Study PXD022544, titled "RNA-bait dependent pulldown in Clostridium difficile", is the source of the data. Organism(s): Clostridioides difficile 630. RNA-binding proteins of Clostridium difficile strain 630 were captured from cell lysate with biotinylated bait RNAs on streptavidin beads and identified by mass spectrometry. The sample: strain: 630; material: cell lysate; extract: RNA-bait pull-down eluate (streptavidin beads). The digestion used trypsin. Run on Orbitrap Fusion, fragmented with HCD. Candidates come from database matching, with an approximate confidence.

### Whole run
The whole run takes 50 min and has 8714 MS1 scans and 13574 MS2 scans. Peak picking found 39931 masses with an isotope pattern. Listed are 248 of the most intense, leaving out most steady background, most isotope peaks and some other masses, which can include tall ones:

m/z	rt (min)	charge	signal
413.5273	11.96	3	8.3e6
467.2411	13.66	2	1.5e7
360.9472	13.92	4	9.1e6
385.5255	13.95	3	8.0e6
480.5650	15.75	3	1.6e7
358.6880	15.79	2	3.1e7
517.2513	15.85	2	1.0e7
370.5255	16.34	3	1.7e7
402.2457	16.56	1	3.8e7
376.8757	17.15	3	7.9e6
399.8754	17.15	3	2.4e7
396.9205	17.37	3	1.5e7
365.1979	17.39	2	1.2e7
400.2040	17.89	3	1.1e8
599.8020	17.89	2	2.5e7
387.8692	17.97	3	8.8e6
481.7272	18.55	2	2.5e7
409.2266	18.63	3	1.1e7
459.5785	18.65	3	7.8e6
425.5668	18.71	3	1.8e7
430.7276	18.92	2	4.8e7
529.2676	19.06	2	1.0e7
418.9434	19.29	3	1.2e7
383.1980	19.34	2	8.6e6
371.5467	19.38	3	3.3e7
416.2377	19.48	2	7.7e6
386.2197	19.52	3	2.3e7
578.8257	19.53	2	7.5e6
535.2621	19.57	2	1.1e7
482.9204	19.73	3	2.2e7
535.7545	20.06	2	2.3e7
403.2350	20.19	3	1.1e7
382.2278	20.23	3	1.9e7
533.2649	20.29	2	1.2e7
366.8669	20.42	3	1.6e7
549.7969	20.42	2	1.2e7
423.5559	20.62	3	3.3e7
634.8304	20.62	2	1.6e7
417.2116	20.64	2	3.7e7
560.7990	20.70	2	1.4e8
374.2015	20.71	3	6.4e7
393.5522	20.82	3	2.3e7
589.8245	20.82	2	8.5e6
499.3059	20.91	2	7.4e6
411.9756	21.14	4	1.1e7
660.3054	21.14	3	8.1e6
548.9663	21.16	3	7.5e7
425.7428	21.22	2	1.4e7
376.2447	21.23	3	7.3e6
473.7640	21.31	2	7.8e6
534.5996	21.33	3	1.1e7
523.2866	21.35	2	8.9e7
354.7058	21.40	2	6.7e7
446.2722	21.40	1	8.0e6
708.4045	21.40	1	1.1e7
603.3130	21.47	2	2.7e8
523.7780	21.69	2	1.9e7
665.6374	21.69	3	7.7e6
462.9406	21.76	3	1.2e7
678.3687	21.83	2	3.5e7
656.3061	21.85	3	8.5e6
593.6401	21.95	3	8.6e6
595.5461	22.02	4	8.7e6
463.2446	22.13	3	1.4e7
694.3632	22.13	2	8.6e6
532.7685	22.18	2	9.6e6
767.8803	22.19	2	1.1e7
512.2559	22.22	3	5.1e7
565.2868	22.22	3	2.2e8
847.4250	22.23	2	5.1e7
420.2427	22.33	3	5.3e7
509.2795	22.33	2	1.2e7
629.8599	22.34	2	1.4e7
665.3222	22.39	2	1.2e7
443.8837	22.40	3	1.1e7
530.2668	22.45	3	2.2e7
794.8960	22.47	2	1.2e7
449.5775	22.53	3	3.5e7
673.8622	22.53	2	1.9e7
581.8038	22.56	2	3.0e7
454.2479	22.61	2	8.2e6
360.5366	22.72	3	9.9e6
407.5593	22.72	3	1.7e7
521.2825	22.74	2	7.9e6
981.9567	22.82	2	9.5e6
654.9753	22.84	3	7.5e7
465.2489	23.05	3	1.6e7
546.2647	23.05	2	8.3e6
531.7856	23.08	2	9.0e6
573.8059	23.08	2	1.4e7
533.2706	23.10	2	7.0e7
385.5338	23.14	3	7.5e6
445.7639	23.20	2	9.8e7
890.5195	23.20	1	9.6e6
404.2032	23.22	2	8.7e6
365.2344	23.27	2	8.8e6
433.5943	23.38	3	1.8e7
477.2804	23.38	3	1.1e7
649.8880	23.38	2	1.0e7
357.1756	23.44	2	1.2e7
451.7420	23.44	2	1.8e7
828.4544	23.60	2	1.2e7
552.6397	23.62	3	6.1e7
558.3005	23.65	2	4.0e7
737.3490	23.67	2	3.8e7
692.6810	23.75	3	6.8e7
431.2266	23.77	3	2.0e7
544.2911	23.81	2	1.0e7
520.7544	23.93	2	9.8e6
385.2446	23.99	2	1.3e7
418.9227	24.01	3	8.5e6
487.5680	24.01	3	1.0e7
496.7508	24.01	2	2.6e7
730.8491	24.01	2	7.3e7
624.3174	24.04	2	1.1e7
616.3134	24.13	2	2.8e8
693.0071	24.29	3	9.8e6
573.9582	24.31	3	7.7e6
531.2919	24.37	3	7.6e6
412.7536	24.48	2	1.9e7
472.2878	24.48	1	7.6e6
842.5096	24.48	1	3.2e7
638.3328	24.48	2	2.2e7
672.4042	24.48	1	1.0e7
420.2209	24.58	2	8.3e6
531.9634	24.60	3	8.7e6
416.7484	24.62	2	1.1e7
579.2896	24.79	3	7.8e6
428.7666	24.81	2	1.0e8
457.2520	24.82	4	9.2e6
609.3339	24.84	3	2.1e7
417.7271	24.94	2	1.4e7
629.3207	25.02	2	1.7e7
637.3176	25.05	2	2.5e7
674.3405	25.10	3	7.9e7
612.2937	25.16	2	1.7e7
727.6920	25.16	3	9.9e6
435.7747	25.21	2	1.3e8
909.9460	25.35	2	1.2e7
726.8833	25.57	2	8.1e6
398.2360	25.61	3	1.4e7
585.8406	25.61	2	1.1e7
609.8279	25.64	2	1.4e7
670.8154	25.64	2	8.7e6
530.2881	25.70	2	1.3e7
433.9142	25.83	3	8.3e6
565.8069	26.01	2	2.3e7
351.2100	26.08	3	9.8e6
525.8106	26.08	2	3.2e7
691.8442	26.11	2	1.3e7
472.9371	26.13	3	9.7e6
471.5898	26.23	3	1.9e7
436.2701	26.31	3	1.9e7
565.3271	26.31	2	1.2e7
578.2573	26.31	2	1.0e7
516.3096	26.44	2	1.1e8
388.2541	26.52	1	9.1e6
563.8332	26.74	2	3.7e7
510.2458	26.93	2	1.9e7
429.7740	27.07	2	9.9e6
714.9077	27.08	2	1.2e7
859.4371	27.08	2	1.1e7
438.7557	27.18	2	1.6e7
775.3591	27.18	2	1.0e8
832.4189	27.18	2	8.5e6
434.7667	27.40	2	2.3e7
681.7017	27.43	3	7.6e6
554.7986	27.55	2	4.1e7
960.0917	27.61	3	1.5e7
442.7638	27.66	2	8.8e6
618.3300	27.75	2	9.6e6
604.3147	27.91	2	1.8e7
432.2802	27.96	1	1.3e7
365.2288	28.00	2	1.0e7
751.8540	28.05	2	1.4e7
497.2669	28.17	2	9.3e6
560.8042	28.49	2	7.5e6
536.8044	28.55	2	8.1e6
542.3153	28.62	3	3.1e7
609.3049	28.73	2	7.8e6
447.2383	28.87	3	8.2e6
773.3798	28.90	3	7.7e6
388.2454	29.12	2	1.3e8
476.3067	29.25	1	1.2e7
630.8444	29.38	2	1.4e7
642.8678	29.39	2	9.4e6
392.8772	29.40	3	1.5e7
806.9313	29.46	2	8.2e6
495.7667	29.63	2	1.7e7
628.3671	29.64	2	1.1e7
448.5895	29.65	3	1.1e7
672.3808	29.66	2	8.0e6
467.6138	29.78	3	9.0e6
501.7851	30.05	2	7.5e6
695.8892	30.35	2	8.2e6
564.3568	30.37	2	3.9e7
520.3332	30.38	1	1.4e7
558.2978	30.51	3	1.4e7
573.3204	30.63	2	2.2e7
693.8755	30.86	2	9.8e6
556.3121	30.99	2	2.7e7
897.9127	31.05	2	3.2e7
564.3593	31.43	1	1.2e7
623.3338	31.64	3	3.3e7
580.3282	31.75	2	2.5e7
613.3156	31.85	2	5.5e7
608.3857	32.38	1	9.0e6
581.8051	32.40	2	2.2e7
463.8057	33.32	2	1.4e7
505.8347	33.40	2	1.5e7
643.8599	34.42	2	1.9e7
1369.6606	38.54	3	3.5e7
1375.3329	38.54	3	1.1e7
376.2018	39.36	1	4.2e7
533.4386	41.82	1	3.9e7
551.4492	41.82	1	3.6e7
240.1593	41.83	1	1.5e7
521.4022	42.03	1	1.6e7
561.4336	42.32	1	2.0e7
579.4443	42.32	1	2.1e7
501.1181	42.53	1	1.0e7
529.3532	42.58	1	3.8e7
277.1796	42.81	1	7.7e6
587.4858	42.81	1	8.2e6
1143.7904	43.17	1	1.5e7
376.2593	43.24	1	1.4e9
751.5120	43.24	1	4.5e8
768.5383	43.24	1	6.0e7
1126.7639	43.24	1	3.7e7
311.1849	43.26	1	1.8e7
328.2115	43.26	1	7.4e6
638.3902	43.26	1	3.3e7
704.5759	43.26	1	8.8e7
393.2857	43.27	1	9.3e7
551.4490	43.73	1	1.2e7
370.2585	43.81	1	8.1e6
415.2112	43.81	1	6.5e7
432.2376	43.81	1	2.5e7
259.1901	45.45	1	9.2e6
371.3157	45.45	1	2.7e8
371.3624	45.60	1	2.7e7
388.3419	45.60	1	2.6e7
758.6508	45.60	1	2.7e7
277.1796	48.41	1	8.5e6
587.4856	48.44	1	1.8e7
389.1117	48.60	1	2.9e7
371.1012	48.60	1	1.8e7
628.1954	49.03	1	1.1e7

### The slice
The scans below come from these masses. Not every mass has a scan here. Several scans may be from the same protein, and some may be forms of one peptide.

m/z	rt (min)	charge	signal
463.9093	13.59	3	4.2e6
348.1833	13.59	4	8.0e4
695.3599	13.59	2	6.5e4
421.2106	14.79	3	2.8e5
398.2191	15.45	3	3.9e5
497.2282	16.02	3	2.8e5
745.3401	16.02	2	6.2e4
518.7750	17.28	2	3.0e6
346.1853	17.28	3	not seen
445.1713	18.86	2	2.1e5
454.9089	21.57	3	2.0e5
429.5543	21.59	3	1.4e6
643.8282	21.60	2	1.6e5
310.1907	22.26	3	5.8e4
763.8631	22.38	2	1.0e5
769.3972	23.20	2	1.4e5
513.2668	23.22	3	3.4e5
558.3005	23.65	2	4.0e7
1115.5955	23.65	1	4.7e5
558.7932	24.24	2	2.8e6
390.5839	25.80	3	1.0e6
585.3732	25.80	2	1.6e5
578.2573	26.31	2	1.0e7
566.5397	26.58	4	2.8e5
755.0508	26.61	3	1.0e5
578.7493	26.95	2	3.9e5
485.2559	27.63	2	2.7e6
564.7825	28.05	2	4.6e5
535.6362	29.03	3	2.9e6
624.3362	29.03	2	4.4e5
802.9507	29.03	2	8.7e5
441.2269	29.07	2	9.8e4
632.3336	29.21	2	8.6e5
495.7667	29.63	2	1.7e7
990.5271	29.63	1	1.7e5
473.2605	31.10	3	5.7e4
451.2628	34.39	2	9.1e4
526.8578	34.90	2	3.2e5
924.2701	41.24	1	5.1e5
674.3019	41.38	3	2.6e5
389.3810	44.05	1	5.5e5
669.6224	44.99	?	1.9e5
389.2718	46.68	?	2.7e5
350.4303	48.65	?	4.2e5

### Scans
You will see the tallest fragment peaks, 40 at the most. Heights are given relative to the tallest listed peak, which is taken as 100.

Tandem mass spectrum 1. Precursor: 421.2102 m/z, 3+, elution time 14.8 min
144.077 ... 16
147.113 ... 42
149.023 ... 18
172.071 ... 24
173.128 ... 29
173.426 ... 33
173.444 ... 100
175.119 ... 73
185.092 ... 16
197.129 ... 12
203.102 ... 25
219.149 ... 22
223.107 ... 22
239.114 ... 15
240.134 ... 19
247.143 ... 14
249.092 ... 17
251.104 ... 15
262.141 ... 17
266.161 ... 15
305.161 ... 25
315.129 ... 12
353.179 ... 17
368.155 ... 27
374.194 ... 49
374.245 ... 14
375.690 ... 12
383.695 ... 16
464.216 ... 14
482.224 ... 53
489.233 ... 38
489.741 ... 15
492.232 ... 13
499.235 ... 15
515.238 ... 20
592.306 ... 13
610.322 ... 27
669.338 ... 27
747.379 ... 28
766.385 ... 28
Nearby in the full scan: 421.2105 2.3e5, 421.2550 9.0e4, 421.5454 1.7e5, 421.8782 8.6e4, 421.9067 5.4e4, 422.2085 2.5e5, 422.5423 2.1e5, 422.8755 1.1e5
Assignment: NGITEHKGYDK, very strong
Source protein: Hydrolase (CD630_20080, Q187X6)
Labelled peaks:
y1 +K	147.113
y2 +D	262.141
y4 +GY	482.224
y5 +K	610.322
y6 +H	747.379
y6²⁺	374.194
y8²⁺ +TE	489.233
b2 +NG	172.071
b5 +ITE	515.238
y4-H2O	464.216
y5-H2O	592.306
b9-NH3²⁺	492.232
a2	144.077
int(TEH)	368.155

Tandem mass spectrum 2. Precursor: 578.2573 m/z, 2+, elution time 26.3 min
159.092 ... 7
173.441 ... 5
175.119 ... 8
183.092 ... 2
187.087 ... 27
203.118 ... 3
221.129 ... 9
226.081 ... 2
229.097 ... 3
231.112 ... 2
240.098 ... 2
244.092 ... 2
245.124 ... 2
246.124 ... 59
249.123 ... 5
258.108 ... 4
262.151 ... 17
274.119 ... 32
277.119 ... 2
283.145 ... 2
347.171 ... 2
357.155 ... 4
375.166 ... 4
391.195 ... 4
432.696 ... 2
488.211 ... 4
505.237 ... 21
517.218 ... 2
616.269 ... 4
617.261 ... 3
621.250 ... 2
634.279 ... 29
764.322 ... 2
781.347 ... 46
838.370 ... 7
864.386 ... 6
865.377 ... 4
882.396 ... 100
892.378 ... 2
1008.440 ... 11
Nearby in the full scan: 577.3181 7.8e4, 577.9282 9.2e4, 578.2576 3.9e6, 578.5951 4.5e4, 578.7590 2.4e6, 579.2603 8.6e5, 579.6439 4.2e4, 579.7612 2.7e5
Assignment: SWTFENESR, very strong
Source protein: Hydrolase (CD630_20080, Q187X6)
Labelled peaks:
y1 +R	175.119
y2 +S	262.151
y3 +E	391.195
y4 +N	505.237
y5 +E	634.279
y6 +F	781.347
y7 +T	882.396
b2 +SW	274.119
b3 +T	375.166
y2-NH3	245.124
y4-NH3	488.211
y5-H2O	616.269
y6-NH3	764.322
y7-H2O	864.386
y7-H2O²⁺	432.696
b3-H2O	357.155
a2	246.124
a3	347.171
int(TF-CO)	221.129
int(EN-H2O)	226.081
int(TF-H2O)	231.112
int(EN)	244.092
int(TF)	249.123
int(FE)	277.119
Imm-W	159.092

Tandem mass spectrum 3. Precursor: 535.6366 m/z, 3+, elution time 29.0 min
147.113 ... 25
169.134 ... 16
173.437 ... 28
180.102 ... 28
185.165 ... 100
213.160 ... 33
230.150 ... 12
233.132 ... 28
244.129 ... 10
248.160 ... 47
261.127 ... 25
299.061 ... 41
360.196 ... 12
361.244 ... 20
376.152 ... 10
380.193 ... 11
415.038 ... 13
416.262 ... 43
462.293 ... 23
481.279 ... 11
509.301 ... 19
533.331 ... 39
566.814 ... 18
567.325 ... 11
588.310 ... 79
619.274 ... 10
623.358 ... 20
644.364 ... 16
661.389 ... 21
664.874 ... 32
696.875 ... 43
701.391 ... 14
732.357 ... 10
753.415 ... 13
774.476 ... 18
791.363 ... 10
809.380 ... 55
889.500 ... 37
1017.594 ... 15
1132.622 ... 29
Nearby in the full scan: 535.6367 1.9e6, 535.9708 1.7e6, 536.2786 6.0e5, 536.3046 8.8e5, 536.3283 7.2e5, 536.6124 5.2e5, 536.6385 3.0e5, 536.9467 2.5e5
Assignment: VLM[Oxidation]IDKDLQATLTK, very strong
Source protein: Hydrolase (CD630_20080, Q187X6)
Labelled peaks:
y1 +K	147.113
y2 +T	248.160
y3 +L	361.244
y4 +T	462.293
y5 +A	533.331
y6 +Q	661.389
y7 +L	774.476
y8 +D	889.500
y9 +K	1017.594
y9²⁺	509.301
y10 +D	1132.622
y10²⁺	566.814
y11²⁺ +I	623.358
y12²⁺ +M[Oxidation]	696.875
y13²⁺ +L	753.415
b2 +VL	213.160
b3 +M[Oxidation]	360.196
b5 +ID	588.310
y2-H2O	230.150
y6-NH3	644.364
y12-CH4SO²⁺	664.874
a2	185.165
int(LM[Oxidation]-CO)	233.132
int(DK)	244.129
int(LM[Oxidation])	261.127
int(M[Oxidation]ID)	376.152

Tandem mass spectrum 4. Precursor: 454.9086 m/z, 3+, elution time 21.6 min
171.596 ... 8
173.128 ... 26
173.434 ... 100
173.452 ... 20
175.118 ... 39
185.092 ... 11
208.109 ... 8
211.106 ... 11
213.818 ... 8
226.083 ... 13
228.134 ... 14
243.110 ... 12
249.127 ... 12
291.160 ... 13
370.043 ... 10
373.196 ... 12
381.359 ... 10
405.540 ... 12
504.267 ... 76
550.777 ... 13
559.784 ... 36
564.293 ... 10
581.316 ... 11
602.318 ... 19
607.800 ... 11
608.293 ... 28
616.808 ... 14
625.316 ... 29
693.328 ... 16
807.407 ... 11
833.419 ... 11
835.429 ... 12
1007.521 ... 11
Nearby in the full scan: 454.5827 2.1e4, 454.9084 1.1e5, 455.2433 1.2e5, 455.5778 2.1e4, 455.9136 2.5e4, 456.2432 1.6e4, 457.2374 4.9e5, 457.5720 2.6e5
Assignment: INQPSIESYRR, very strong
Source protein: Radical SAM superfamily protein (CD630_07320, Q189T2)
Labelled peaks:
y1 +R	175.118
y4 +SYR	581.316
y4²⁺	291.160
y8	1007.521
y8²⁺	504.267
y10²⁺ +NQ	625.316
b2 +IN	228.134
y4-NH3	564.293
y5-NH3	693.328
y9-NH3²⁺	559.784
y10-NH3²⁺	616.808
b2-NH3	211.106
int(PS)	185.092
int(NQ)	243.110

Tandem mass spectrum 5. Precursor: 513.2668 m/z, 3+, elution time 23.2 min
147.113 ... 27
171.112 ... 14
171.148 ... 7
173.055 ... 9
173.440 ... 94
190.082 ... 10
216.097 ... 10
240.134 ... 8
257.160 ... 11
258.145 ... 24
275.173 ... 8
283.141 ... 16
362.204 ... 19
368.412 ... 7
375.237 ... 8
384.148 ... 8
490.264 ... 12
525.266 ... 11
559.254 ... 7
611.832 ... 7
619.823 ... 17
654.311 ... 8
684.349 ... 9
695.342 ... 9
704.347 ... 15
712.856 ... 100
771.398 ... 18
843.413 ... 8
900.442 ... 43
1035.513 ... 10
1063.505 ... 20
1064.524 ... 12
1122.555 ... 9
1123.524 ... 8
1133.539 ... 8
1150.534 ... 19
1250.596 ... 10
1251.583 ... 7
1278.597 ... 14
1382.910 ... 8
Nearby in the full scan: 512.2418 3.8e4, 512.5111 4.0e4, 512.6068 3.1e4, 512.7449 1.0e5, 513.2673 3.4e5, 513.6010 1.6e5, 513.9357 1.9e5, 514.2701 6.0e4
Assignment: IGETDRVLEYSQK, very strong
Source protein: Transcriptional regulator, TPR family (CD630_36680, Q181S0)
Labelled peaks:
y1 +K	147.113
y2 +Q	275.173
y3 +S	362.204
y4 +Y	525.266
y5 +E	654.311
y10²⁺	619.823
y11²⁺ +E	684.349
y12²⁺ +G	712.856
b2 +IG	171.112
b7	771.398
y2-H2O	257.160
y2-NH3	258.145
y12-NH3²⁺	704.347
int(SQ)	216.097

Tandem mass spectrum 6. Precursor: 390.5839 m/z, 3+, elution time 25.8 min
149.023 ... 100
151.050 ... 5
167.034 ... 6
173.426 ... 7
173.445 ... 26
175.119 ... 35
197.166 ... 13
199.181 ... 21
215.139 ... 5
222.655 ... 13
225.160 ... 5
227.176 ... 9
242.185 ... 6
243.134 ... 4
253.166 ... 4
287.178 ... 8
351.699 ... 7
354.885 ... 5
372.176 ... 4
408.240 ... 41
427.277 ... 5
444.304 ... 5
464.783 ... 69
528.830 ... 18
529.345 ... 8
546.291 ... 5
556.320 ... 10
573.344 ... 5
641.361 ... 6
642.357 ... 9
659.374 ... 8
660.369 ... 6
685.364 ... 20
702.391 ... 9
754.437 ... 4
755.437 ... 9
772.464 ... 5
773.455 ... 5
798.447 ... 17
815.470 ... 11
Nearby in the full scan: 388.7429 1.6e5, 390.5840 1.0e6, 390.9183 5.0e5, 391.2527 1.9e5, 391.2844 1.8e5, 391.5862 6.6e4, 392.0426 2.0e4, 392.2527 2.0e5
Assignment: LKILEELRR, very strong
Source protein: Hydrolase (CD630_20080, Q187X6)
Labelled peaks:
y1 +R	175.119
y3 +LR	444.304
y3²⁺	222.655
y4 +E	573.344
y4²⁺	287.178
y5 +E	702.391
y5²⁺	351.699
y6 +L	815.470
y6²⁺	408.240
y7²⁺ +I	464.783
y8²⁺ +K	528.830
b2 +LK	242.185
y3-NH3	427.277
y4-NH3	556.320
y5-NH3	685.364
y6-NH3	798.447
b2-NH3	225.160
int(IL-CO)	199.181
int(LE-CO)	215.139
int(IL)	227.176
int(LE)	243.134
int(LEE)	372.176

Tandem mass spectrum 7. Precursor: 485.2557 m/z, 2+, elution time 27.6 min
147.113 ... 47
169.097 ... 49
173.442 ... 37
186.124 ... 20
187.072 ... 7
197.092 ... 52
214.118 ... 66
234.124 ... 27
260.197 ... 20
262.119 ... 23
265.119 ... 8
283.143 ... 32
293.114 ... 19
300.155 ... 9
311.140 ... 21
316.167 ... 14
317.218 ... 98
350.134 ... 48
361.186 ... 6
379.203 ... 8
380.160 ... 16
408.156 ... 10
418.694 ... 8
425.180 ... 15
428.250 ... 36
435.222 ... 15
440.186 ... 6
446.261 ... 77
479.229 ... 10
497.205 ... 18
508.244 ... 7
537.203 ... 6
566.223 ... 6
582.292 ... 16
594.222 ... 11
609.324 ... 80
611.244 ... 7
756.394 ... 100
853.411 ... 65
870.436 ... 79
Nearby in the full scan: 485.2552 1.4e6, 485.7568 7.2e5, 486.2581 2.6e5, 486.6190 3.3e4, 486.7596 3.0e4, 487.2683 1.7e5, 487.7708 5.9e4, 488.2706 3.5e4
Assignment: VNFYEGLK, very strong
Source protein: Hydrolase (CD630_20080, Q187X6)
Labelled peaks:
y1 +K	147.113
y2 +L	260.197
y3 +G	317.218
y4 +E	446.261
y5 +Y	609.324
y6 +F	756.394
y7 +N	870.436
b2 +VN	214.118
b3 +F	361.186
y4-H2O	428.250
y7-NH3	853.411
b2-NH3	197.092
a2	186.124
int(EG)	187.072
int(NF-CO)	234.124
int(NF)	262.119
int(YE-CO)	265.119
int(FY-CO)	283.143
int(YE)	293.114
int(EGL)	300.155
int(FY)	311.140
int(YEG)	350.134
int(NFY)	425.180
int(FYEG)	497.205

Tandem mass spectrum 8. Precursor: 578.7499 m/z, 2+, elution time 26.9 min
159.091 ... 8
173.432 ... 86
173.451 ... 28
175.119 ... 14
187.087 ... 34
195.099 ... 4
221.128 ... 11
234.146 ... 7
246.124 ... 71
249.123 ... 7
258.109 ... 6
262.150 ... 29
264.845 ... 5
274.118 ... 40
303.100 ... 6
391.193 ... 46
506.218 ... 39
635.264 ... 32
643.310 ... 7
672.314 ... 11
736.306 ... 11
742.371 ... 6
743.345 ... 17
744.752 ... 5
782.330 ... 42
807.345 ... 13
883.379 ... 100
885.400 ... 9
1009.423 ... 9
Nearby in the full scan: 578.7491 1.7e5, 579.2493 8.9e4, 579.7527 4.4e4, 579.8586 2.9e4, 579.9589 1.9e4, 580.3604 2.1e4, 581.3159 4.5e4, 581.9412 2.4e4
Compared with scan 2, the neutral mass is about 0.99 Da heavier. Recurring here: that scan's b2, y1, y2 and y3. Shifted by that mass: scan 2's y4 to 506.218, y5 to 635.264, y6 to 782.330, y7 to 883.379.
Assignment: SWTFEN[Deamidated]ESR, very strong
Source protein: Hydrolase (CD630_20080, Q187X6)
Labelled peaks:
y1 +R	175.119
y2 +S	262.150
y3 +E	391.193
y4 +N[Deamidated]	506.218
y5 +E	635.264
y6 +F	782.330
y7 +T	883.379
b2 +SW	274.118
a2	246.124
int(TF-CO)	221.128
int(TF)	249.123
Imm-W	159.091

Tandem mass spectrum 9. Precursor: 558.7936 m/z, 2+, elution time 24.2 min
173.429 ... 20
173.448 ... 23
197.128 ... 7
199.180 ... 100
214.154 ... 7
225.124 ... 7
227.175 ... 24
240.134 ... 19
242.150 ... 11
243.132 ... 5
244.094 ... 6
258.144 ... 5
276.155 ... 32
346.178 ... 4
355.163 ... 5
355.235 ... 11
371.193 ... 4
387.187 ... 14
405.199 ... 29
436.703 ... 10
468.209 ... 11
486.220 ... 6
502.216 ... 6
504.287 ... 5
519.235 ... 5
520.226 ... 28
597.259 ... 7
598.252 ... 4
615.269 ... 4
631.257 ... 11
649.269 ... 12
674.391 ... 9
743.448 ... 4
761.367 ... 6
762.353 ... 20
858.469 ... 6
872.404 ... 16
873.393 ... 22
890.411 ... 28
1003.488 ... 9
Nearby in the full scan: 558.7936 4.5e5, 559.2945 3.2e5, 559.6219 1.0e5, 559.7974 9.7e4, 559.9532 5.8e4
Assignment: IIQLEN[Deamidated]EKE, very strong
Source protein: Hydrolase (CD630_20080, Q187X6)
Labelled peaks:
y2 +KE	276.155
y3 +E	405.199
y4 +N[Deamidated]	520.226
y5 +E	649.269
y6 +L	762.353
y7 +Q	890.411
y8 +I	1003.488
b2 +II	227.175
b3 +Q	355.235
y2-H2O	258.144
y3-H2O	387.187
y4-H2O	502.216
y5-H2O	631.257
y7-H2O	872.404
y7-NH3	873.393
y7-H2O²⁺	436.703
a2	199.180
int(IQ-CO)	214.154
int(IQ)	242.150
int(QLE)	371.193
int(QLEN[Deamidated])	486.220

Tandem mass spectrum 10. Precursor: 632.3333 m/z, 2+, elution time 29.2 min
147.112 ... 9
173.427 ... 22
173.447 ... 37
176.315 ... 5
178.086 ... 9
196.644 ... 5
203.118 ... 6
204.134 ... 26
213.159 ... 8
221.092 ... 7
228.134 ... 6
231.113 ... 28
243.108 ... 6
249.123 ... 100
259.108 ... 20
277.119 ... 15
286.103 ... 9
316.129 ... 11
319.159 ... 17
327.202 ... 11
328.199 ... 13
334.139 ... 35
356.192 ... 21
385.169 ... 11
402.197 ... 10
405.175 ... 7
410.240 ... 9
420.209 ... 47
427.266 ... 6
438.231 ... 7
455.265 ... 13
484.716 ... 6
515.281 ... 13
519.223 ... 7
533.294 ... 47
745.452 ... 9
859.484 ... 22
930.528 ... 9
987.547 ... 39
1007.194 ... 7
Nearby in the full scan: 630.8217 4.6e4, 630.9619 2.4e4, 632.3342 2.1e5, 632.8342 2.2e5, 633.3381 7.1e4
Assignment: [Acetyl]-M[Oxidation]SKNIDLISGK, very weak
Source protein: ABC-type transport system,bacitracin/multidrug-family permease (CD630_02940, Q18D30), if the peptide is right
Labelled peaks:
y1 +K	147.112
y2 +G	204.134
y7	745.452
y8 +N	859.484
b3 +[Acetyl]-M[Oxidation]SK	405.175
b4 +N	519.223

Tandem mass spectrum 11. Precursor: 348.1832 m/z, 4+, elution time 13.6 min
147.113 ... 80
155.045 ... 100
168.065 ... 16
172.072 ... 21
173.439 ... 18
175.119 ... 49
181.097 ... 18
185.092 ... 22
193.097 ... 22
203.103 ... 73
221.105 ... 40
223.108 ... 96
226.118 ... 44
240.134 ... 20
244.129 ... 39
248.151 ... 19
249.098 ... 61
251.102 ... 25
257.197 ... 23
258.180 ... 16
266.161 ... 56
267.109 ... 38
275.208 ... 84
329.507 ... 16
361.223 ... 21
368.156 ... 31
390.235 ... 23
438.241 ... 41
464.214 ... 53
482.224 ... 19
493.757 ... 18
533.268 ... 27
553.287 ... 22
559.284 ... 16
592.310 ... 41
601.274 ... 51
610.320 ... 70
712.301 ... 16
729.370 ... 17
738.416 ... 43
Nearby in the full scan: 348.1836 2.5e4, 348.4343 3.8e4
Against scan 1, this peptide measures about 128.09 Da heavier. Shared peaks include scan 1's b2 and y1. Shifted by that mass, divided by the ion's charge: that scan's y2 to 390.235 (y3 here), y4 to 610.320 (y5 here), y5 to 738.416 (y6 here), y6²⁺ to 438.241 (y7²⁺ here).
Assignment: NGITEHKGYDKK, very strong
Source protein: Hydrolase (CD630_20080, Q187X6)
Labelled peaks:
y1 +K	147.113
y2 +K	275.208
y3 +D	390.235
y5 +GY	610.320
y6 +K	738.416
y7²⁺ +H	438.241
b2 +NG	172.072
y2-H2O	257.197
y2-NH3	258.180
y5-H2O	592.310
y8-H2O²⁺	493.757
b2-NH3	155.045
int(TEH)	368.156
int(KGYD)	464.214

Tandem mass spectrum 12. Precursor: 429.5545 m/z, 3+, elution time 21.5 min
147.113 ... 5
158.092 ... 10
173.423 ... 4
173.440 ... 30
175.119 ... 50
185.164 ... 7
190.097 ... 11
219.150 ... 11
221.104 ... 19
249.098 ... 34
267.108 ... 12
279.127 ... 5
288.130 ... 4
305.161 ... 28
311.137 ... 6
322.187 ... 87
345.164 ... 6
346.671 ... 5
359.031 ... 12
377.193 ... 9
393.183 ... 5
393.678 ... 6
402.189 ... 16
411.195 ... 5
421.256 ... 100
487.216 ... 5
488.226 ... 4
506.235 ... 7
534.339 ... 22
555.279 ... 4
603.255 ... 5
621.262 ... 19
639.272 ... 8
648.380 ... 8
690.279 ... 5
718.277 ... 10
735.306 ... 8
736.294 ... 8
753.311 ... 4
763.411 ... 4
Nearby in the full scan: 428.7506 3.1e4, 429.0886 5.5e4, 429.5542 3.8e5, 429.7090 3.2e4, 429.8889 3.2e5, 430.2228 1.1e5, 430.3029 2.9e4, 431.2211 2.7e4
Assignment: EHKEDNLVFR, very strong
Source protein: Hydrolase (CD630_20080, Q187X6)
Labelled peaks:
y1 +R	175.119
y2 +F	322.187
y3 +V	421.256
y4 +L	534.339
y5 +N	648.380
y6 +D	763.411
b2 +EH	267.108
b5 +KED	639.272
b6 +N	753.311
y1-NH3	158.092
y2-NH3	305.161
b2-H2O	249.098
b3-H2O	377.193
b4-H2O	506.235
b5-H2O	621.262
b5-H2O²⁺	311.137
b6-H2O	735.306
b6-NH3	736.294
int(KEDN)	487.216

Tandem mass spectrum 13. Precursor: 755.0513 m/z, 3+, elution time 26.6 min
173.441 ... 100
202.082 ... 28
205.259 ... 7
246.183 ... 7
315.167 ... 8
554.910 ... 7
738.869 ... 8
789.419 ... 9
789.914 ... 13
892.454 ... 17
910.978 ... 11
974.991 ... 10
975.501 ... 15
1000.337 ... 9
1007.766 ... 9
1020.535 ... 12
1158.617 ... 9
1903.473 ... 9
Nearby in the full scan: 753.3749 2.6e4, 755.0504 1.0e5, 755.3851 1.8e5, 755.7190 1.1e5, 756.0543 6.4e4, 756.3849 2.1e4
Assignment: SNLEELYKEHKEDNLVFR, strong
Source protein: Hydrolase (CD630_20080, Q187X6)
Labelled peaks:
y7	892.454
y15²⁺	974.991
b2 +SN	202.082
b3 +L	315.167
y15²⁺+i	975.501

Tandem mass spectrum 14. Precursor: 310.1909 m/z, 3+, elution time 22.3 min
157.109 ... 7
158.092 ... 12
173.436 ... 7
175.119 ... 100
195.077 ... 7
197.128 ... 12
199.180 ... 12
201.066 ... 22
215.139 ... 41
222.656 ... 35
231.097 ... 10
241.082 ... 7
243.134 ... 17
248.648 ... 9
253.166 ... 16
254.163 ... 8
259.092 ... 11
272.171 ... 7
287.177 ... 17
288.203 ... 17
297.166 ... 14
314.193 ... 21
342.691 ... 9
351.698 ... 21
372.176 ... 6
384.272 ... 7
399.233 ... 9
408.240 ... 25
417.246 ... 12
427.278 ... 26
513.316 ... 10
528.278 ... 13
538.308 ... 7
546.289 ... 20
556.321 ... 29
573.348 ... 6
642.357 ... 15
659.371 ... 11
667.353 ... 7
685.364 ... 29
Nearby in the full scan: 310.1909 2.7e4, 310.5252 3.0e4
Compared with scan 6, this peptide measures about 241.18 Da lighter. Shared peaks include that scan's y1, y3²⁺, y4, y4²⁺, y5²⁺ and y6²⁺.
Assignment: ILEELRR, very strong
Source protein: Hydrolase (CD630_20080, Q187X6)
Labelled peaks:
y1 +R	175.119
y3²⁺ +LR	222.656
y4 +E	573.348
y4²⁺	287.177
y5²⁺ +E	351.698
y6²⁺ +L	408.240
y1-H2O	157.109
y1-NH3	158.092
y2-NH3	314.193
y3-NH3	427.278
y4-NH3	556.321
y5-NH3	685.364
y5-H2O²⁺	342.691
y6-H2O²⁺	399.233
a2	199.180
int(LE-CO)	215.139
int(EE-CO)	231.097
int(EE-H2O)	241.082
int(LE)	243.134
int(EE)	259.092
int(LEE)	372.176
int(EELR)	528.278

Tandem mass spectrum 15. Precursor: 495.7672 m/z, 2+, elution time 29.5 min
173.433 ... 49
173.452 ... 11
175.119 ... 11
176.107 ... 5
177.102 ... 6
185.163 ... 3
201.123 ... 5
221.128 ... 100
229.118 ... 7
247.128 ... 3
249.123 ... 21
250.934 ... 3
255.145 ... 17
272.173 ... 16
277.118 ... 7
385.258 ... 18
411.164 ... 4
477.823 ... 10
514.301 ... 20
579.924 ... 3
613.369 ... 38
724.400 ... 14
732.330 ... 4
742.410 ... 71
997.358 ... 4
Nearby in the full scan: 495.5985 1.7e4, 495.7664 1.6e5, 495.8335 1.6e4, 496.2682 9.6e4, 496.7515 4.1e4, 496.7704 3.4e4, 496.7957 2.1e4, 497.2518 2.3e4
Assignment: TFEVELPR, very strong
Source protein: Hydrolase (CD630_20080, Q187X6)
Labelled peaks:
y1 +R	175.119
y2 +P	272.173
y3 +L	385.258
y4 +E	514.301
y5 +V	613.369
y6 +E	742.410
b2 +TF	249.123
y2-NH3	255.145
y6-H2O	724.400
a2	221.128
int(EV-CO)	201.123
int(EV)	229.118
int(FE)	277.118

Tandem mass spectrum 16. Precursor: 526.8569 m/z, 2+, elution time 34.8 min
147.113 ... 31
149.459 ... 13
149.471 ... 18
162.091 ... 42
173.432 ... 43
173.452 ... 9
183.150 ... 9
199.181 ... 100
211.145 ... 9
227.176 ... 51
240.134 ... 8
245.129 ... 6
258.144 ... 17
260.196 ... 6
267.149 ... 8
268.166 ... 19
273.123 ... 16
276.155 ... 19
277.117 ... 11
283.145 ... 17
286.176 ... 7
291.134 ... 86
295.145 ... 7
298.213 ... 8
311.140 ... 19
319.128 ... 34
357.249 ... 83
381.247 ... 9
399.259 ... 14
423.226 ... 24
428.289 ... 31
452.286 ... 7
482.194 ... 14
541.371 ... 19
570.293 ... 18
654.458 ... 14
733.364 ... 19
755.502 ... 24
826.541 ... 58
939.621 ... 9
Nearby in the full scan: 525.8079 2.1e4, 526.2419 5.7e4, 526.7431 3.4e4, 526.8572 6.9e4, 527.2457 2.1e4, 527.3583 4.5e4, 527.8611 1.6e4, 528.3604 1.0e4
Assignment: LLATLLAPLK, very strong
Source protein: Hydrolase (CD630_20080, Q187X6)
Labelled peaks:
y1 +K	147.113
y2 +L	260.196
y3 +P	357.249
y4 +A	428.289
y5 +L	541.371
y6 +L	654.458
y7 +T	755.502
y8 +A	826.541
y9 +L	939.621
b2 +LL	227.176
b3 +A	298.213
b4 +T	399.259
b4-H2O	381.247
a2	199.181
int(PL-CO)	183.150
int(PL)	211.145
int(LAT-H2O)	268.166
int(LAT)	286.176

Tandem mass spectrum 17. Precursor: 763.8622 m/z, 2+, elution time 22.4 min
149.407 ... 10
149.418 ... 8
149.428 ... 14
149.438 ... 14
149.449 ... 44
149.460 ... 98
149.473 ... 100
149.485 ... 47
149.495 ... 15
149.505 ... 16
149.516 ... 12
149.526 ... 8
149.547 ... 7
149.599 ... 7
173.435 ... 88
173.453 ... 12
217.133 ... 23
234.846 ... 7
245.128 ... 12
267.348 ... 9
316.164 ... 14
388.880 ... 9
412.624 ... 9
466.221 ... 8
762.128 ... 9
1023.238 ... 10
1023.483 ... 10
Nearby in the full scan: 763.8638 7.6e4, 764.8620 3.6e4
Assignment: unknown

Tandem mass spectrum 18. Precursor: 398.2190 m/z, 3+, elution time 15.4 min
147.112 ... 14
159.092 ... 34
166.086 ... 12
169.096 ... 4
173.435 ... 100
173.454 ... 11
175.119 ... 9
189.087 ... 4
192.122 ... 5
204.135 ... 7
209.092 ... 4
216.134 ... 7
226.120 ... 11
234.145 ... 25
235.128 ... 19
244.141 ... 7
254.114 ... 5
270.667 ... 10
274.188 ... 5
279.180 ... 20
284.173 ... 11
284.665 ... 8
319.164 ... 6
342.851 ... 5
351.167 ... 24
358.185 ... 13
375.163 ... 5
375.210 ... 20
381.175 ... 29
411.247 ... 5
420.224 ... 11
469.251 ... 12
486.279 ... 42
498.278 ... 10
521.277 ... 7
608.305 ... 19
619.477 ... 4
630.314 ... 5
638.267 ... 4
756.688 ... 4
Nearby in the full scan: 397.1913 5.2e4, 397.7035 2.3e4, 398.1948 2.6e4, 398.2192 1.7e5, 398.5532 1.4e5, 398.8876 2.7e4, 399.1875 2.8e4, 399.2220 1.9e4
Assignment: RSNKVSTWSK, very strong
Source protein: Hydrolase (CD630_20080, Q187X6)
Labelled peaks:
y1 +K	147.112
y2 +S	234.145
y3 +W	420.224
y4 +T	521.277
y5 +S	608.305
b2 +RS	244.141
b3 +N	358.185
b4 +K	486.279
y2-H2O	216.134
b4-NH3	469.251
b4-NH3²⁺	235.128
b5-H2O²⁺	284.173
b5-NH3²⁺	284.665
int(ST)	189.087
Imm-W	159.092

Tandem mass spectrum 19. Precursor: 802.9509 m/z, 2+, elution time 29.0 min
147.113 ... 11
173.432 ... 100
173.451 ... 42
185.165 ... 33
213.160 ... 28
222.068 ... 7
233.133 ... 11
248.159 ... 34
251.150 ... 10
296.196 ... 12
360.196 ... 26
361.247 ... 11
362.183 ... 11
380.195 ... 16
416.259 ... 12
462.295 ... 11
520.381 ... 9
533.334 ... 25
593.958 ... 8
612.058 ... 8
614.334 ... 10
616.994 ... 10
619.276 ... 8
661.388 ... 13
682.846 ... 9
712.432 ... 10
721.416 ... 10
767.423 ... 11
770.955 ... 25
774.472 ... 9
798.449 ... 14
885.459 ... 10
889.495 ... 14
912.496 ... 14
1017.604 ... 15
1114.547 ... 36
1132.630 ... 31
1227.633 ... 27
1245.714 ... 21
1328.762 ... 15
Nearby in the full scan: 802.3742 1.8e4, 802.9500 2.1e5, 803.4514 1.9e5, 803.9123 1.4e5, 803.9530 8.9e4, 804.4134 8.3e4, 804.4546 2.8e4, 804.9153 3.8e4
The same neutral mass as scan 3, at another charge and at about the same time. The peaks in common include that scan's y3, y4, y5, y6, y7, y8, y9 and y10.
Assignment: VLM[Oxidation]IDKDLQATLTK, very strong
Source protein: Hydrolase (CD630_20080, Q187X6)
Labelled peaks:
y1 +K	147.113
y2 +T	248.159
y3 +L	361.247
y4 +T	462.295
y5 +A	533.334
y6 +Q	661.388
y7 +L	774.472
y8 +D	889.495
y9 +K	1017.604
y10 +D	1132.630
y11 +I	1245.714
b2 +VL	213.160
b3 +M[Oxidation]	360.196
b3-CH4SO	296.196
b11-NH3	1227.633
a2	185.165
precursor-CH4SO²⁺	770.955

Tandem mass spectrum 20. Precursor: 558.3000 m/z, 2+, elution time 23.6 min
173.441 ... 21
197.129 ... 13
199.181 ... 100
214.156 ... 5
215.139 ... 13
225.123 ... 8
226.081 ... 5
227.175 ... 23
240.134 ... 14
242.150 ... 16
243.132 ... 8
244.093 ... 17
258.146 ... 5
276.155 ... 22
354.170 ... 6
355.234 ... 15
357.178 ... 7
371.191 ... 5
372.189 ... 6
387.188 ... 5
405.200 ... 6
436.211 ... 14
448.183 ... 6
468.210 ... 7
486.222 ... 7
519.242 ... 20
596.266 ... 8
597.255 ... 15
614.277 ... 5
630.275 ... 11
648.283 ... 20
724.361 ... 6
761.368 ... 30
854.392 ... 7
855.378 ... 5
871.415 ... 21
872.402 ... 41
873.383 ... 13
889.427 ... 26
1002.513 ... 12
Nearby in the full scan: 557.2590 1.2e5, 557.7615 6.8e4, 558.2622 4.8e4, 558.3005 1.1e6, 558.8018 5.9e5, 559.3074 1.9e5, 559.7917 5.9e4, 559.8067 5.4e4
Relative to scan 9, the neutral mass is about 0.99 Da lighter. Shared peaks include scan 9's b2, b3, y2 and y3. Moved by the same mass: that scan's y4 to 519.242, y5 to 648.283, y6 to 761.368, y7 to 889.427, y8 to 1002.513.
Assignment: IIQLENEKE, very strong
Source protein: Hydrolase (CD630_20080, Q187X6)
Labelled peaks:
y2 +KE	276.155
y3 +E	405.200
y4 +N	519.242
y5 +E	648.283
y6 +L	761.368
y7 +Q	889.427
y8 +I	1002.513
b2 +II	227.175
b3 +Q	355.234
y2-H2O	258.146
y3-H2O	387.188
y5-H2O	630.275
y7-H2O	871.415
y7-NH3	872.402
y7-H2O²⁺	436.211
a2	199.181
int(IQ-CO)	214.156
int(LE-CO)	215.139
int(LE-H2O)	225.123
int(EN-H2O)	226.081
int(IQ)	242.150
int(LE)	243.132
int(EN)	244.093
int(LEN)	357.178
int(QLE)	371.191
int(NEK)	372.189
int(LENE)	486.222

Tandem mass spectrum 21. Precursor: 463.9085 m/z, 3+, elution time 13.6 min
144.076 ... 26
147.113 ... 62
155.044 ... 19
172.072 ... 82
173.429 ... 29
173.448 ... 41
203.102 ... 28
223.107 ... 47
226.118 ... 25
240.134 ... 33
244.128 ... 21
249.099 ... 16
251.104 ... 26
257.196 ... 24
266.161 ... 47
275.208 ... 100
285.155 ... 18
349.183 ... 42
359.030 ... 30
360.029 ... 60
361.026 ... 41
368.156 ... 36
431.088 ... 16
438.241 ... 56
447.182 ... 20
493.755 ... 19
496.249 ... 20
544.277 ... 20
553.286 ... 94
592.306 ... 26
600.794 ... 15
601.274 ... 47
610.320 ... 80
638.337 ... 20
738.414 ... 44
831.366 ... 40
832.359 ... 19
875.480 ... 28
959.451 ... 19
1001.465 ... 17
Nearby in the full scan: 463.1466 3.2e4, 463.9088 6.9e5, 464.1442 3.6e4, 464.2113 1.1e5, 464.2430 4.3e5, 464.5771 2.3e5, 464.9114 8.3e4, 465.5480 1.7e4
The same neutral mass as scan 11, at another charge and at about the same time. Shared peaks include scan 11's b2, y1, y2, y5, y6 and y7²⁺.
Assignment: NGITEHKGYDKK, very strong
Source protein: Hydrolase (CD630_20080, Q187X6)
Labelled peaks:
y1 +K	147.113
y2 +K	275.208
y5 +GYD	610.320
y6 +K	738.414
y7 +H	875.480
y7²⁺	438.241
y9²⁺ +TE	553.286
y11²⁺ +GI	638.337
b2 +NG	172.072
b3 +I	285.155
y2-H2O	257.196
y5-H2O	592.306
y8-H2O²⁺	493.755
y9-H2O²⁺	544.277
b2-NH3	155.044
a2	144.076
int(DK)	244.128
int(HK)	266.161
int(TEH)	368.156
int(TEHK)	496.249

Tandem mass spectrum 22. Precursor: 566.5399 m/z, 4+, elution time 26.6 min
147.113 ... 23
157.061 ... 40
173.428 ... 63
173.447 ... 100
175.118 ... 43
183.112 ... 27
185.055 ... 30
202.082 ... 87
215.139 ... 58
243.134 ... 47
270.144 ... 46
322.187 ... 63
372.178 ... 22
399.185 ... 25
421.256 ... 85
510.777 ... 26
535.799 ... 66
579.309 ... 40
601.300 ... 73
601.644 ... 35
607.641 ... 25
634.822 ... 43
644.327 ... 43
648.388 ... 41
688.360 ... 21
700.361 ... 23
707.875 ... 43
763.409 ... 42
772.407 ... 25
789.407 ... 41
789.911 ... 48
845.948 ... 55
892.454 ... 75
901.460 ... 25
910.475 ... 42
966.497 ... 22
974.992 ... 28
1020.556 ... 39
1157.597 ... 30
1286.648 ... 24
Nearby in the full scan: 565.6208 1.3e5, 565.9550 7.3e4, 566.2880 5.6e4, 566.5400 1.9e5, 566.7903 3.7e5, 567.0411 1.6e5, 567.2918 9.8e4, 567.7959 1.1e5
Same neutral mass as scan 13, at another charge and at about the same time. Recurring here: scan 13's b2, y7 and y15²⁺.
Assignment: SNLEELYKEHKEDNLVFR, very strong
Source protein: Hydrolase (CD630_20080, Q187X6)
Labelled peaks:
y1 +R	175.118
y2 +F	322.187
y3 +V	421.256
y5 +NL	648.388
y6 +D	763.409
y7 +E	892.454
y8 +K	1020.556
y8²⁺	510.777
y9 +H	1157.597
y9²⁺	579.309
y10 +E	1286.648
y11²⁺ +K	707.875
y12²⁺ +Y	789.407
y13²⁺ +L	845.948
y14²⁺ +E	910.475
y15²⁺ +E	974.992
b2 +SN	202.082
y10-H2O²⁺	634.822
y14-H2O²⁺	901.460
b2-NH3	185.055
int(LE-CO)	215.139
int(LE)	243.134
int(LEE)	372.178
y12²⁺+i	789.911

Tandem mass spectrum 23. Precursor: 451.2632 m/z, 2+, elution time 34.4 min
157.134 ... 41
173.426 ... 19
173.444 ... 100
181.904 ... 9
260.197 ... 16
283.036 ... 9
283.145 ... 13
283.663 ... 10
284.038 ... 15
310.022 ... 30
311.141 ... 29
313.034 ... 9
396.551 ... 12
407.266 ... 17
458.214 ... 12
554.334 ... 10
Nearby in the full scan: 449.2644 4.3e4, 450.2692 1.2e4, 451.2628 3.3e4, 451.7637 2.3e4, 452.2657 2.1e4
Assignment: ALYFFIK, strong
Source protein: Transcriptional regulator, TPR family (CD630_36680, Q181S0)
Labelled peaks:
y2 +IK	260.197
y3 +F	407.266
y4 +F	554.334
a2	157.134

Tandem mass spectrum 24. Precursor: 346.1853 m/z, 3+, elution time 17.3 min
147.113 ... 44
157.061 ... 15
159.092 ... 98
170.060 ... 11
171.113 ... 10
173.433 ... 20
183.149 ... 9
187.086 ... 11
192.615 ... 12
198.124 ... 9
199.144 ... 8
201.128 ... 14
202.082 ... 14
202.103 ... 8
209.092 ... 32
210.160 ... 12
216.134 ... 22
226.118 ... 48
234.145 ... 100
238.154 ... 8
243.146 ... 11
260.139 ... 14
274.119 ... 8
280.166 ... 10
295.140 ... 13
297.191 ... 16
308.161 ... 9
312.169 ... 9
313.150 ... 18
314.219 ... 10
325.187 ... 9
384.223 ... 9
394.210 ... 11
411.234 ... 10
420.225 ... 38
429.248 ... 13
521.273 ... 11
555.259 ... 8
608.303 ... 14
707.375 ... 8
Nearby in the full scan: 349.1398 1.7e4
Compared with scan 18, the neutral mass is about 156.10 Da lighter. The peaks in common include that scan's y1, y2, y3, y4 and y5. Shifted by that mass: that scan's b3 to 202.082 (b2 here).
Assignment: SNKVSTWSK, very strong
Source protein: Hydrolase (CD630_20080, Q187X6)
Labelled peaks:
y1 +K	147.113
y2 +S	234.145
y3 +W	420.225
y4 +T	521.273
y5 +S	608.303
y6 +V	707.375
b2 +SN	202.082
b4 +KV	429.248
y2-H2O	216.134
y3-NH3²⁺	202.103
b3-H2O	312.169
b3-NH3	313.150
b4-H2O	411.234
int(NK)	243.146
int(WS)	274.119
Imm-W	159.092

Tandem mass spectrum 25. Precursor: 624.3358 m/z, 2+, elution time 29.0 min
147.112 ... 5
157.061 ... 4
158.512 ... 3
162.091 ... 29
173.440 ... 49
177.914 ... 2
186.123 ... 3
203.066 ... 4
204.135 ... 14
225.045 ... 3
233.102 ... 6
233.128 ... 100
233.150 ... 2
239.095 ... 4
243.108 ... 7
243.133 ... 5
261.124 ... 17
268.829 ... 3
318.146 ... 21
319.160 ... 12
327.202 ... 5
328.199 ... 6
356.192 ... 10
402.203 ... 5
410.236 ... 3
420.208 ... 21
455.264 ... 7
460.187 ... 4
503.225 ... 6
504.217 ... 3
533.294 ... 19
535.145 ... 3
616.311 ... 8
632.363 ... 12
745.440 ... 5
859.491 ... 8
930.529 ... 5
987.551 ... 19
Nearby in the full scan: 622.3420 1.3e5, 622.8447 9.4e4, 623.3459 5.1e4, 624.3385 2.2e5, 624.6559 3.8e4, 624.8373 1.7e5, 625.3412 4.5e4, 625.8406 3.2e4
Assignment: [Acetyl]-MSKNIDLISGK, moderate
Source protein: ABC-type transport system,bacitracin/multidrug-family permease (CD630_02940, Q18D30), if the peptide is right
Labelled peaks:
y1 +K	147.112
y2 +G	204.135
y6	632.363
y7 +I	745.440
y8 +N	859.491
b4	503.225
b5 +I	616.311
y2-H2O	186.123

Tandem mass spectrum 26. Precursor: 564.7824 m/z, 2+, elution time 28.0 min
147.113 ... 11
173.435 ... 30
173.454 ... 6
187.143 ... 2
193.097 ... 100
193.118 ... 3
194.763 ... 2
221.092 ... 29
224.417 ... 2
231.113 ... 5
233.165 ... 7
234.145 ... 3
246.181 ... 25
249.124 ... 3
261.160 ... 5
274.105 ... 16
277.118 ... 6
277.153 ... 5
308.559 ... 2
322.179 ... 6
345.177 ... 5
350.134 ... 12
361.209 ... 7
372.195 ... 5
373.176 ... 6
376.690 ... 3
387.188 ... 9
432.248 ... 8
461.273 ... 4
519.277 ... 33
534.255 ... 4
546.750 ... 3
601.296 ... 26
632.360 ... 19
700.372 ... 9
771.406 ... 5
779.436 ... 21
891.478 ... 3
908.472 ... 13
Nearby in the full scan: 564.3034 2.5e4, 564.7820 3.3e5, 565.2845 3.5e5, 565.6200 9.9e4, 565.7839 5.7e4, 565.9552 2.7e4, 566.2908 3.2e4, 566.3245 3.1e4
Assignment: GYEFISADVK, very strong
Source protein: Probable transcriptional regulatory protein CD630_07950 (CD630_07950, Q189Y9)
Labelled peaks:
y1 +K	147.113
y2 +V	246.181
y3 +D	361.209
y4 +A	432.248
y5 +S	519.277
y6 +I	632.360
y7 +F	779.436
y8 +E	908.472
b2 +GY	221.092
b3 +E	350.134
a2	193.097
int(FI-CO)	233.165
int(EF-CO)	249.124
int(FI)	261.160
int(SAD)	274.105
int(EF)	277.118
int(ISAD)	387.188

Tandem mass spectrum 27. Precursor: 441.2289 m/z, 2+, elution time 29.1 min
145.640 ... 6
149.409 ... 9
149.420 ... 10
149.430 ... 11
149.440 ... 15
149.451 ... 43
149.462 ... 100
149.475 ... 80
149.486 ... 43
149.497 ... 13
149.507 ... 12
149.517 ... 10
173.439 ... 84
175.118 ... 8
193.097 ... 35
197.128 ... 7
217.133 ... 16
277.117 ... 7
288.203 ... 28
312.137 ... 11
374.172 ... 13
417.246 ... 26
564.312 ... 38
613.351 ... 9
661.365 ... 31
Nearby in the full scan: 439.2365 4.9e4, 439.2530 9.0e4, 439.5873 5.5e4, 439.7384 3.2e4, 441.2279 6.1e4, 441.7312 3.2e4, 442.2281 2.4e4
Assignment: GYPFEIR, very strong
Source protein: Radical SAM superfamily protein (CD630_07320, Q189T2)
Labelled peaks:
y1 +R	175.118
y2 +I	288.203
y3 +E	417.246
y4 +F	564.312
y5 +P	661.365
a2	193.097
int(PFE)	374.172

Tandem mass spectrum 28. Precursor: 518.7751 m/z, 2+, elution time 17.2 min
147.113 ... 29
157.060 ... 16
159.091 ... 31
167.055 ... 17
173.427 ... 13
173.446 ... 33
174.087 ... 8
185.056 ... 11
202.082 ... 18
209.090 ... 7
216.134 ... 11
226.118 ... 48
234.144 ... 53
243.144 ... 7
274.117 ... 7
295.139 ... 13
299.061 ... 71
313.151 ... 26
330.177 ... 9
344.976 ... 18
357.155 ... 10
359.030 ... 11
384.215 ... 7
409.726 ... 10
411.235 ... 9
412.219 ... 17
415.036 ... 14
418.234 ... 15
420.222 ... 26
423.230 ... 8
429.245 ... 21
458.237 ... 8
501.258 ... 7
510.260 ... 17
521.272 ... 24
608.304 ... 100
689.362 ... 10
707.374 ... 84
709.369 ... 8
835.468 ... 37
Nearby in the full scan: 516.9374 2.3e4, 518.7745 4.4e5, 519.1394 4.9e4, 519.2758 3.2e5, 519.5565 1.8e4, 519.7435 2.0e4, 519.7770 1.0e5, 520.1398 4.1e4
The same neutral mass as scan 24, at another charge and at about the same time. Recurring here: scan 24's b2, b4, y1, y2, y3, y4, y5 and y6.
Assignment: SNKVSTWSK, very strong
Source protein: Hydrolase (CD630_20080, Q187X6)
Labelled peaks:
y1 +K	147.113
y2 +S	234.144
y3 +W	420.222
y4 +T	521.272
y5 +S	608.304
y6 +V	707.374
y7 +K	835.468
y7²⁺	418.234
b2 +SN	202.082
b3 +K	330.177
b4 +V	429.245
y2-H2O	216.134
y6-H2O	689.362
y7-NH3²⁺	409.726
b2-NH3	185.056
b3-NH3	313.151
b4-H2O	411.235
b4-NH3	412.219
a2	174.087
precursor-NH3²⁺	510.260
int(NK)	243.144
int(WS)	274.117
Imm-W	159.091

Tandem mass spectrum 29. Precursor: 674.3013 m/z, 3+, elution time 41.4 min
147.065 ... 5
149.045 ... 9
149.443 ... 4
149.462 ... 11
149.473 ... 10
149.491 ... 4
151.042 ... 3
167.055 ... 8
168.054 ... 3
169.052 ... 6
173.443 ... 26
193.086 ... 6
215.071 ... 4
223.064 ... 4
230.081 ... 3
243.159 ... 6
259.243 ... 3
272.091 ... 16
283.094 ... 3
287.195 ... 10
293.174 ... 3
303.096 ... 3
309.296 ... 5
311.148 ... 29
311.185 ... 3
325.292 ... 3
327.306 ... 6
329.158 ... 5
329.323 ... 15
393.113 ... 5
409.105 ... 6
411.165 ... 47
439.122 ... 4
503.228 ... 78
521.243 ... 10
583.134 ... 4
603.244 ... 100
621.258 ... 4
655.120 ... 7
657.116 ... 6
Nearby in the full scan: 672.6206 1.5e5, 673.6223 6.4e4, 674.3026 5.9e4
Assignment: unidentified

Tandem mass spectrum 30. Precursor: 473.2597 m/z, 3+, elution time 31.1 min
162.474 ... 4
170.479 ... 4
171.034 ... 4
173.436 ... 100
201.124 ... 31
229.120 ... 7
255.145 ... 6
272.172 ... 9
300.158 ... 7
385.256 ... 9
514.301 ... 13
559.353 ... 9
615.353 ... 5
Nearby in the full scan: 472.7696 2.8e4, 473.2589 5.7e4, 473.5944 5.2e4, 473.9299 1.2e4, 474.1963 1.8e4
Relative to scan 15, the neutral mass is about 427.24 Da heavier. Shared peaks include scan 15's y2, y3 and y4.
Assignment: DLAKTFEVELPR, strong
Source protein: Hydrolase (CD630_20080, Q187X6)
Labelled peaks:
y2 +PR	272.172
y3 +L	385.256
y4 +E	514.301
b2 +DL	229.120
b3 +A	300.158
y2-NH3	255.145
a2	201.124

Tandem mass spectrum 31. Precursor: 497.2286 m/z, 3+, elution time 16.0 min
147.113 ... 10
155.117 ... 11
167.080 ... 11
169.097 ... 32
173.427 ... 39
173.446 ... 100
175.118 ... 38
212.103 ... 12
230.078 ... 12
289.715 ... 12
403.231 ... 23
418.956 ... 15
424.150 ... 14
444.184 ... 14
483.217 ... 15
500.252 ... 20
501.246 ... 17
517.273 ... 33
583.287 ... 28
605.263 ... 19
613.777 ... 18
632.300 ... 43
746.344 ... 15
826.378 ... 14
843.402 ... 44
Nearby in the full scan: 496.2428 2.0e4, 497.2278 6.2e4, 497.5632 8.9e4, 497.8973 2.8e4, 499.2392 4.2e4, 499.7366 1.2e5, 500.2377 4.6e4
Assignment: AKADNM[Oxidation]PNDNIDR, very strong
Source protein: Probable transcriptional regulatory protein CD630_07950 (CD630_07950, Q189Y9)
Labelled peaks:
y1 +R	175.118
y3 +ID	403.231
y4 +N	517.273
y5 +D	632.300
y6 +N	746.344
y7 +P	843.402
b5	500.252
y7-NH3	826.378
b5-NH3	483.217
b6-CH4SO	583.287
int(PN)	212.103
int(DN)	230.078

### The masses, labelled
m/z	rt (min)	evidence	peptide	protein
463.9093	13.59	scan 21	NGITEHKGYDKK	Hydrolase (Q187X6)
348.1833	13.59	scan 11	NGITEHKGYDKK	Hydrolase (Q187X6)
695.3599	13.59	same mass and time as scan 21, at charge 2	NGITEHKGYDKK	Hydrolase (Q187X6)
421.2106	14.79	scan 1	NGITEHKGYDK	Hydrolase (Q187X6)
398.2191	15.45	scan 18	RSNKVSTWSK	Hydrolase (Q187X6)
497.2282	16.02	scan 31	AKADNM[Oxidation]PNDNIDR	CD630_07950
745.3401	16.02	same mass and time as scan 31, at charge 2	AKADNM[Oxidation]PNDNIDR	CD630_07950
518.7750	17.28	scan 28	SNKVSTWSK	Hydrolase (Q187X6)
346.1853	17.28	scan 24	SNKVSTWSK	Hydrolase (Q187X6)
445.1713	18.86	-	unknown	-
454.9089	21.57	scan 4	INQPSIESYRR	Radical SAM superfamily protein (Q189T2)
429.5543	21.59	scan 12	EHKEDNLVFR	Hydrolase (Q187X6)
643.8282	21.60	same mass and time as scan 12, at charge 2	EHKEDNLVFR	Hydrolase (Q187X6)
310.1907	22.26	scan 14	ILEELRR	Hydrolase (Q187X6)
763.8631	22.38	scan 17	unknown	-
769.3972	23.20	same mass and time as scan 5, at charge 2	IGETDRVLEYSQK	Transcriptional regulator, TPR family (Q181S0)
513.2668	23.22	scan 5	IGETDRVLEYSQK	Transcriptional regulator, TPR family (Q181S0)
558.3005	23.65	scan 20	IIQLENEKE	Hydrolase (Q187X6)
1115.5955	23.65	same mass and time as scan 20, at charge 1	IIQLENEKE	Hydrolase (Q187X6)
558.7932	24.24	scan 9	IIQLEN[Deamidated]EKE	Hydrolase (Q187X6)
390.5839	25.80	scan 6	LKILEELRR	Hydrolase (Q187X6)
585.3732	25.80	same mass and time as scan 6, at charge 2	LKILEELRR	Hydrolase (Q187X6)
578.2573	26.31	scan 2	SWTFENESR	Hydrolase (Q187X6)
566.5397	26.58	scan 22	SNLEELYKEHKEDNLVFR	Hydrolase (Q187X6)
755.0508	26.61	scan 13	SNLEELYKEHKEDNLVFR	Hydrolase (Q187X6)
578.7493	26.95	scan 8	SWTFEN[Deamidated]ESR	Hydrolase (Q187X6)
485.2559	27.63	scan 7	VNFYEGLK	Hydrolase (Q187X6)
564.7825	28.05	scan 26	GYEFISADVK	CD630_07950
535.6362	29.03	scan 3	VLM[Oxidation]IDKDLQATLTK	Hydrolase (Q187X6)
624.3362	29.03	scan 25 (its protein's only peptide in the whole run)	[Acetyl]-MSKNIDLISGK (uncertain)	ABC-type transport system,bacitracin/multidrug-family permease (Q18D30), if the peptide is right (rests on one peptide)
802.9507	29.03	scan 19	VLM[Oxidation]IDKDLQATLTK	Hydrolase (Q187X6)
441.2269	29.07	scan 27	GYPFEIR	Radical SAM superfamily protein (Q189T2)
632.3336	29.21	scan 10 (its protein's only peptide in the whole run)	[Acetyl]-M[Oxidation]SKNIDLISGK (only a guess)	ABC-type transport system,bacitracin/multidrug-family permease (Q18D30), if the peptide is right (rests on one peptide)
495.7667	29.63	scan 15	TFEVELPR	Hydrolase (Q187X6)
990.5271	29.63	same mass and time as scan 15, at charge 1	TFEVELPR	Hydrolase (Q187X6)
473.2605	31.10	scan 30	DLAKTFEVELPR	Hydrolase (Q187X6)
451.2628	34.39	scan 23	ALYFFIK	Transcriptional regulator, TPR family (Q181S0)
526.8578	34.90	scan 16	LLATLLAPLK	Hydrolase (Q187X6)
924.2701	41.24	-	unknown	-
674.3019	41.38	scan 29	unknown	-
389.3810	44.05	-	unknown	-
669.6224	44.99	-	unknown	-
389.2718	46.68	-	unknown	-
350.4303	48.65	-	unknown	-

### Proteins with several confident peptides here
- Scans 1, 2, 3, 6, 7, 8, 9, 11, 12, 13, 14, 15, 16, 18, 19, 20, 21, 22, 24, 28 and 30: 15 peptides of Hydrolase (CD630_20080, Q187X6). These scans cover residues 20-28, 68-101, 134-152, 231-248, 253-274 and 290-298 of its 298 residues.
- Scans 4 and 27: 2 peptides of Radical SAM superfamily protein (CD630_07320, Q189T2). These scans cover residues 217-227 and 267-273 of its 312 residues.
- Scans 5 and 23: 2 peptides of Transcriptional regulator, TPR family (CD630_36680, Q181S0). These scans cover residues 141-147 and 289-301 of its 430 residues.
- Scans 26 and 31: 2 peptides of Probable transcriptional regulatory protein CD630_07950 (CD630_07950, Q189Y9). These scans cover residues 53-65 and 189-198 of its 239 residues.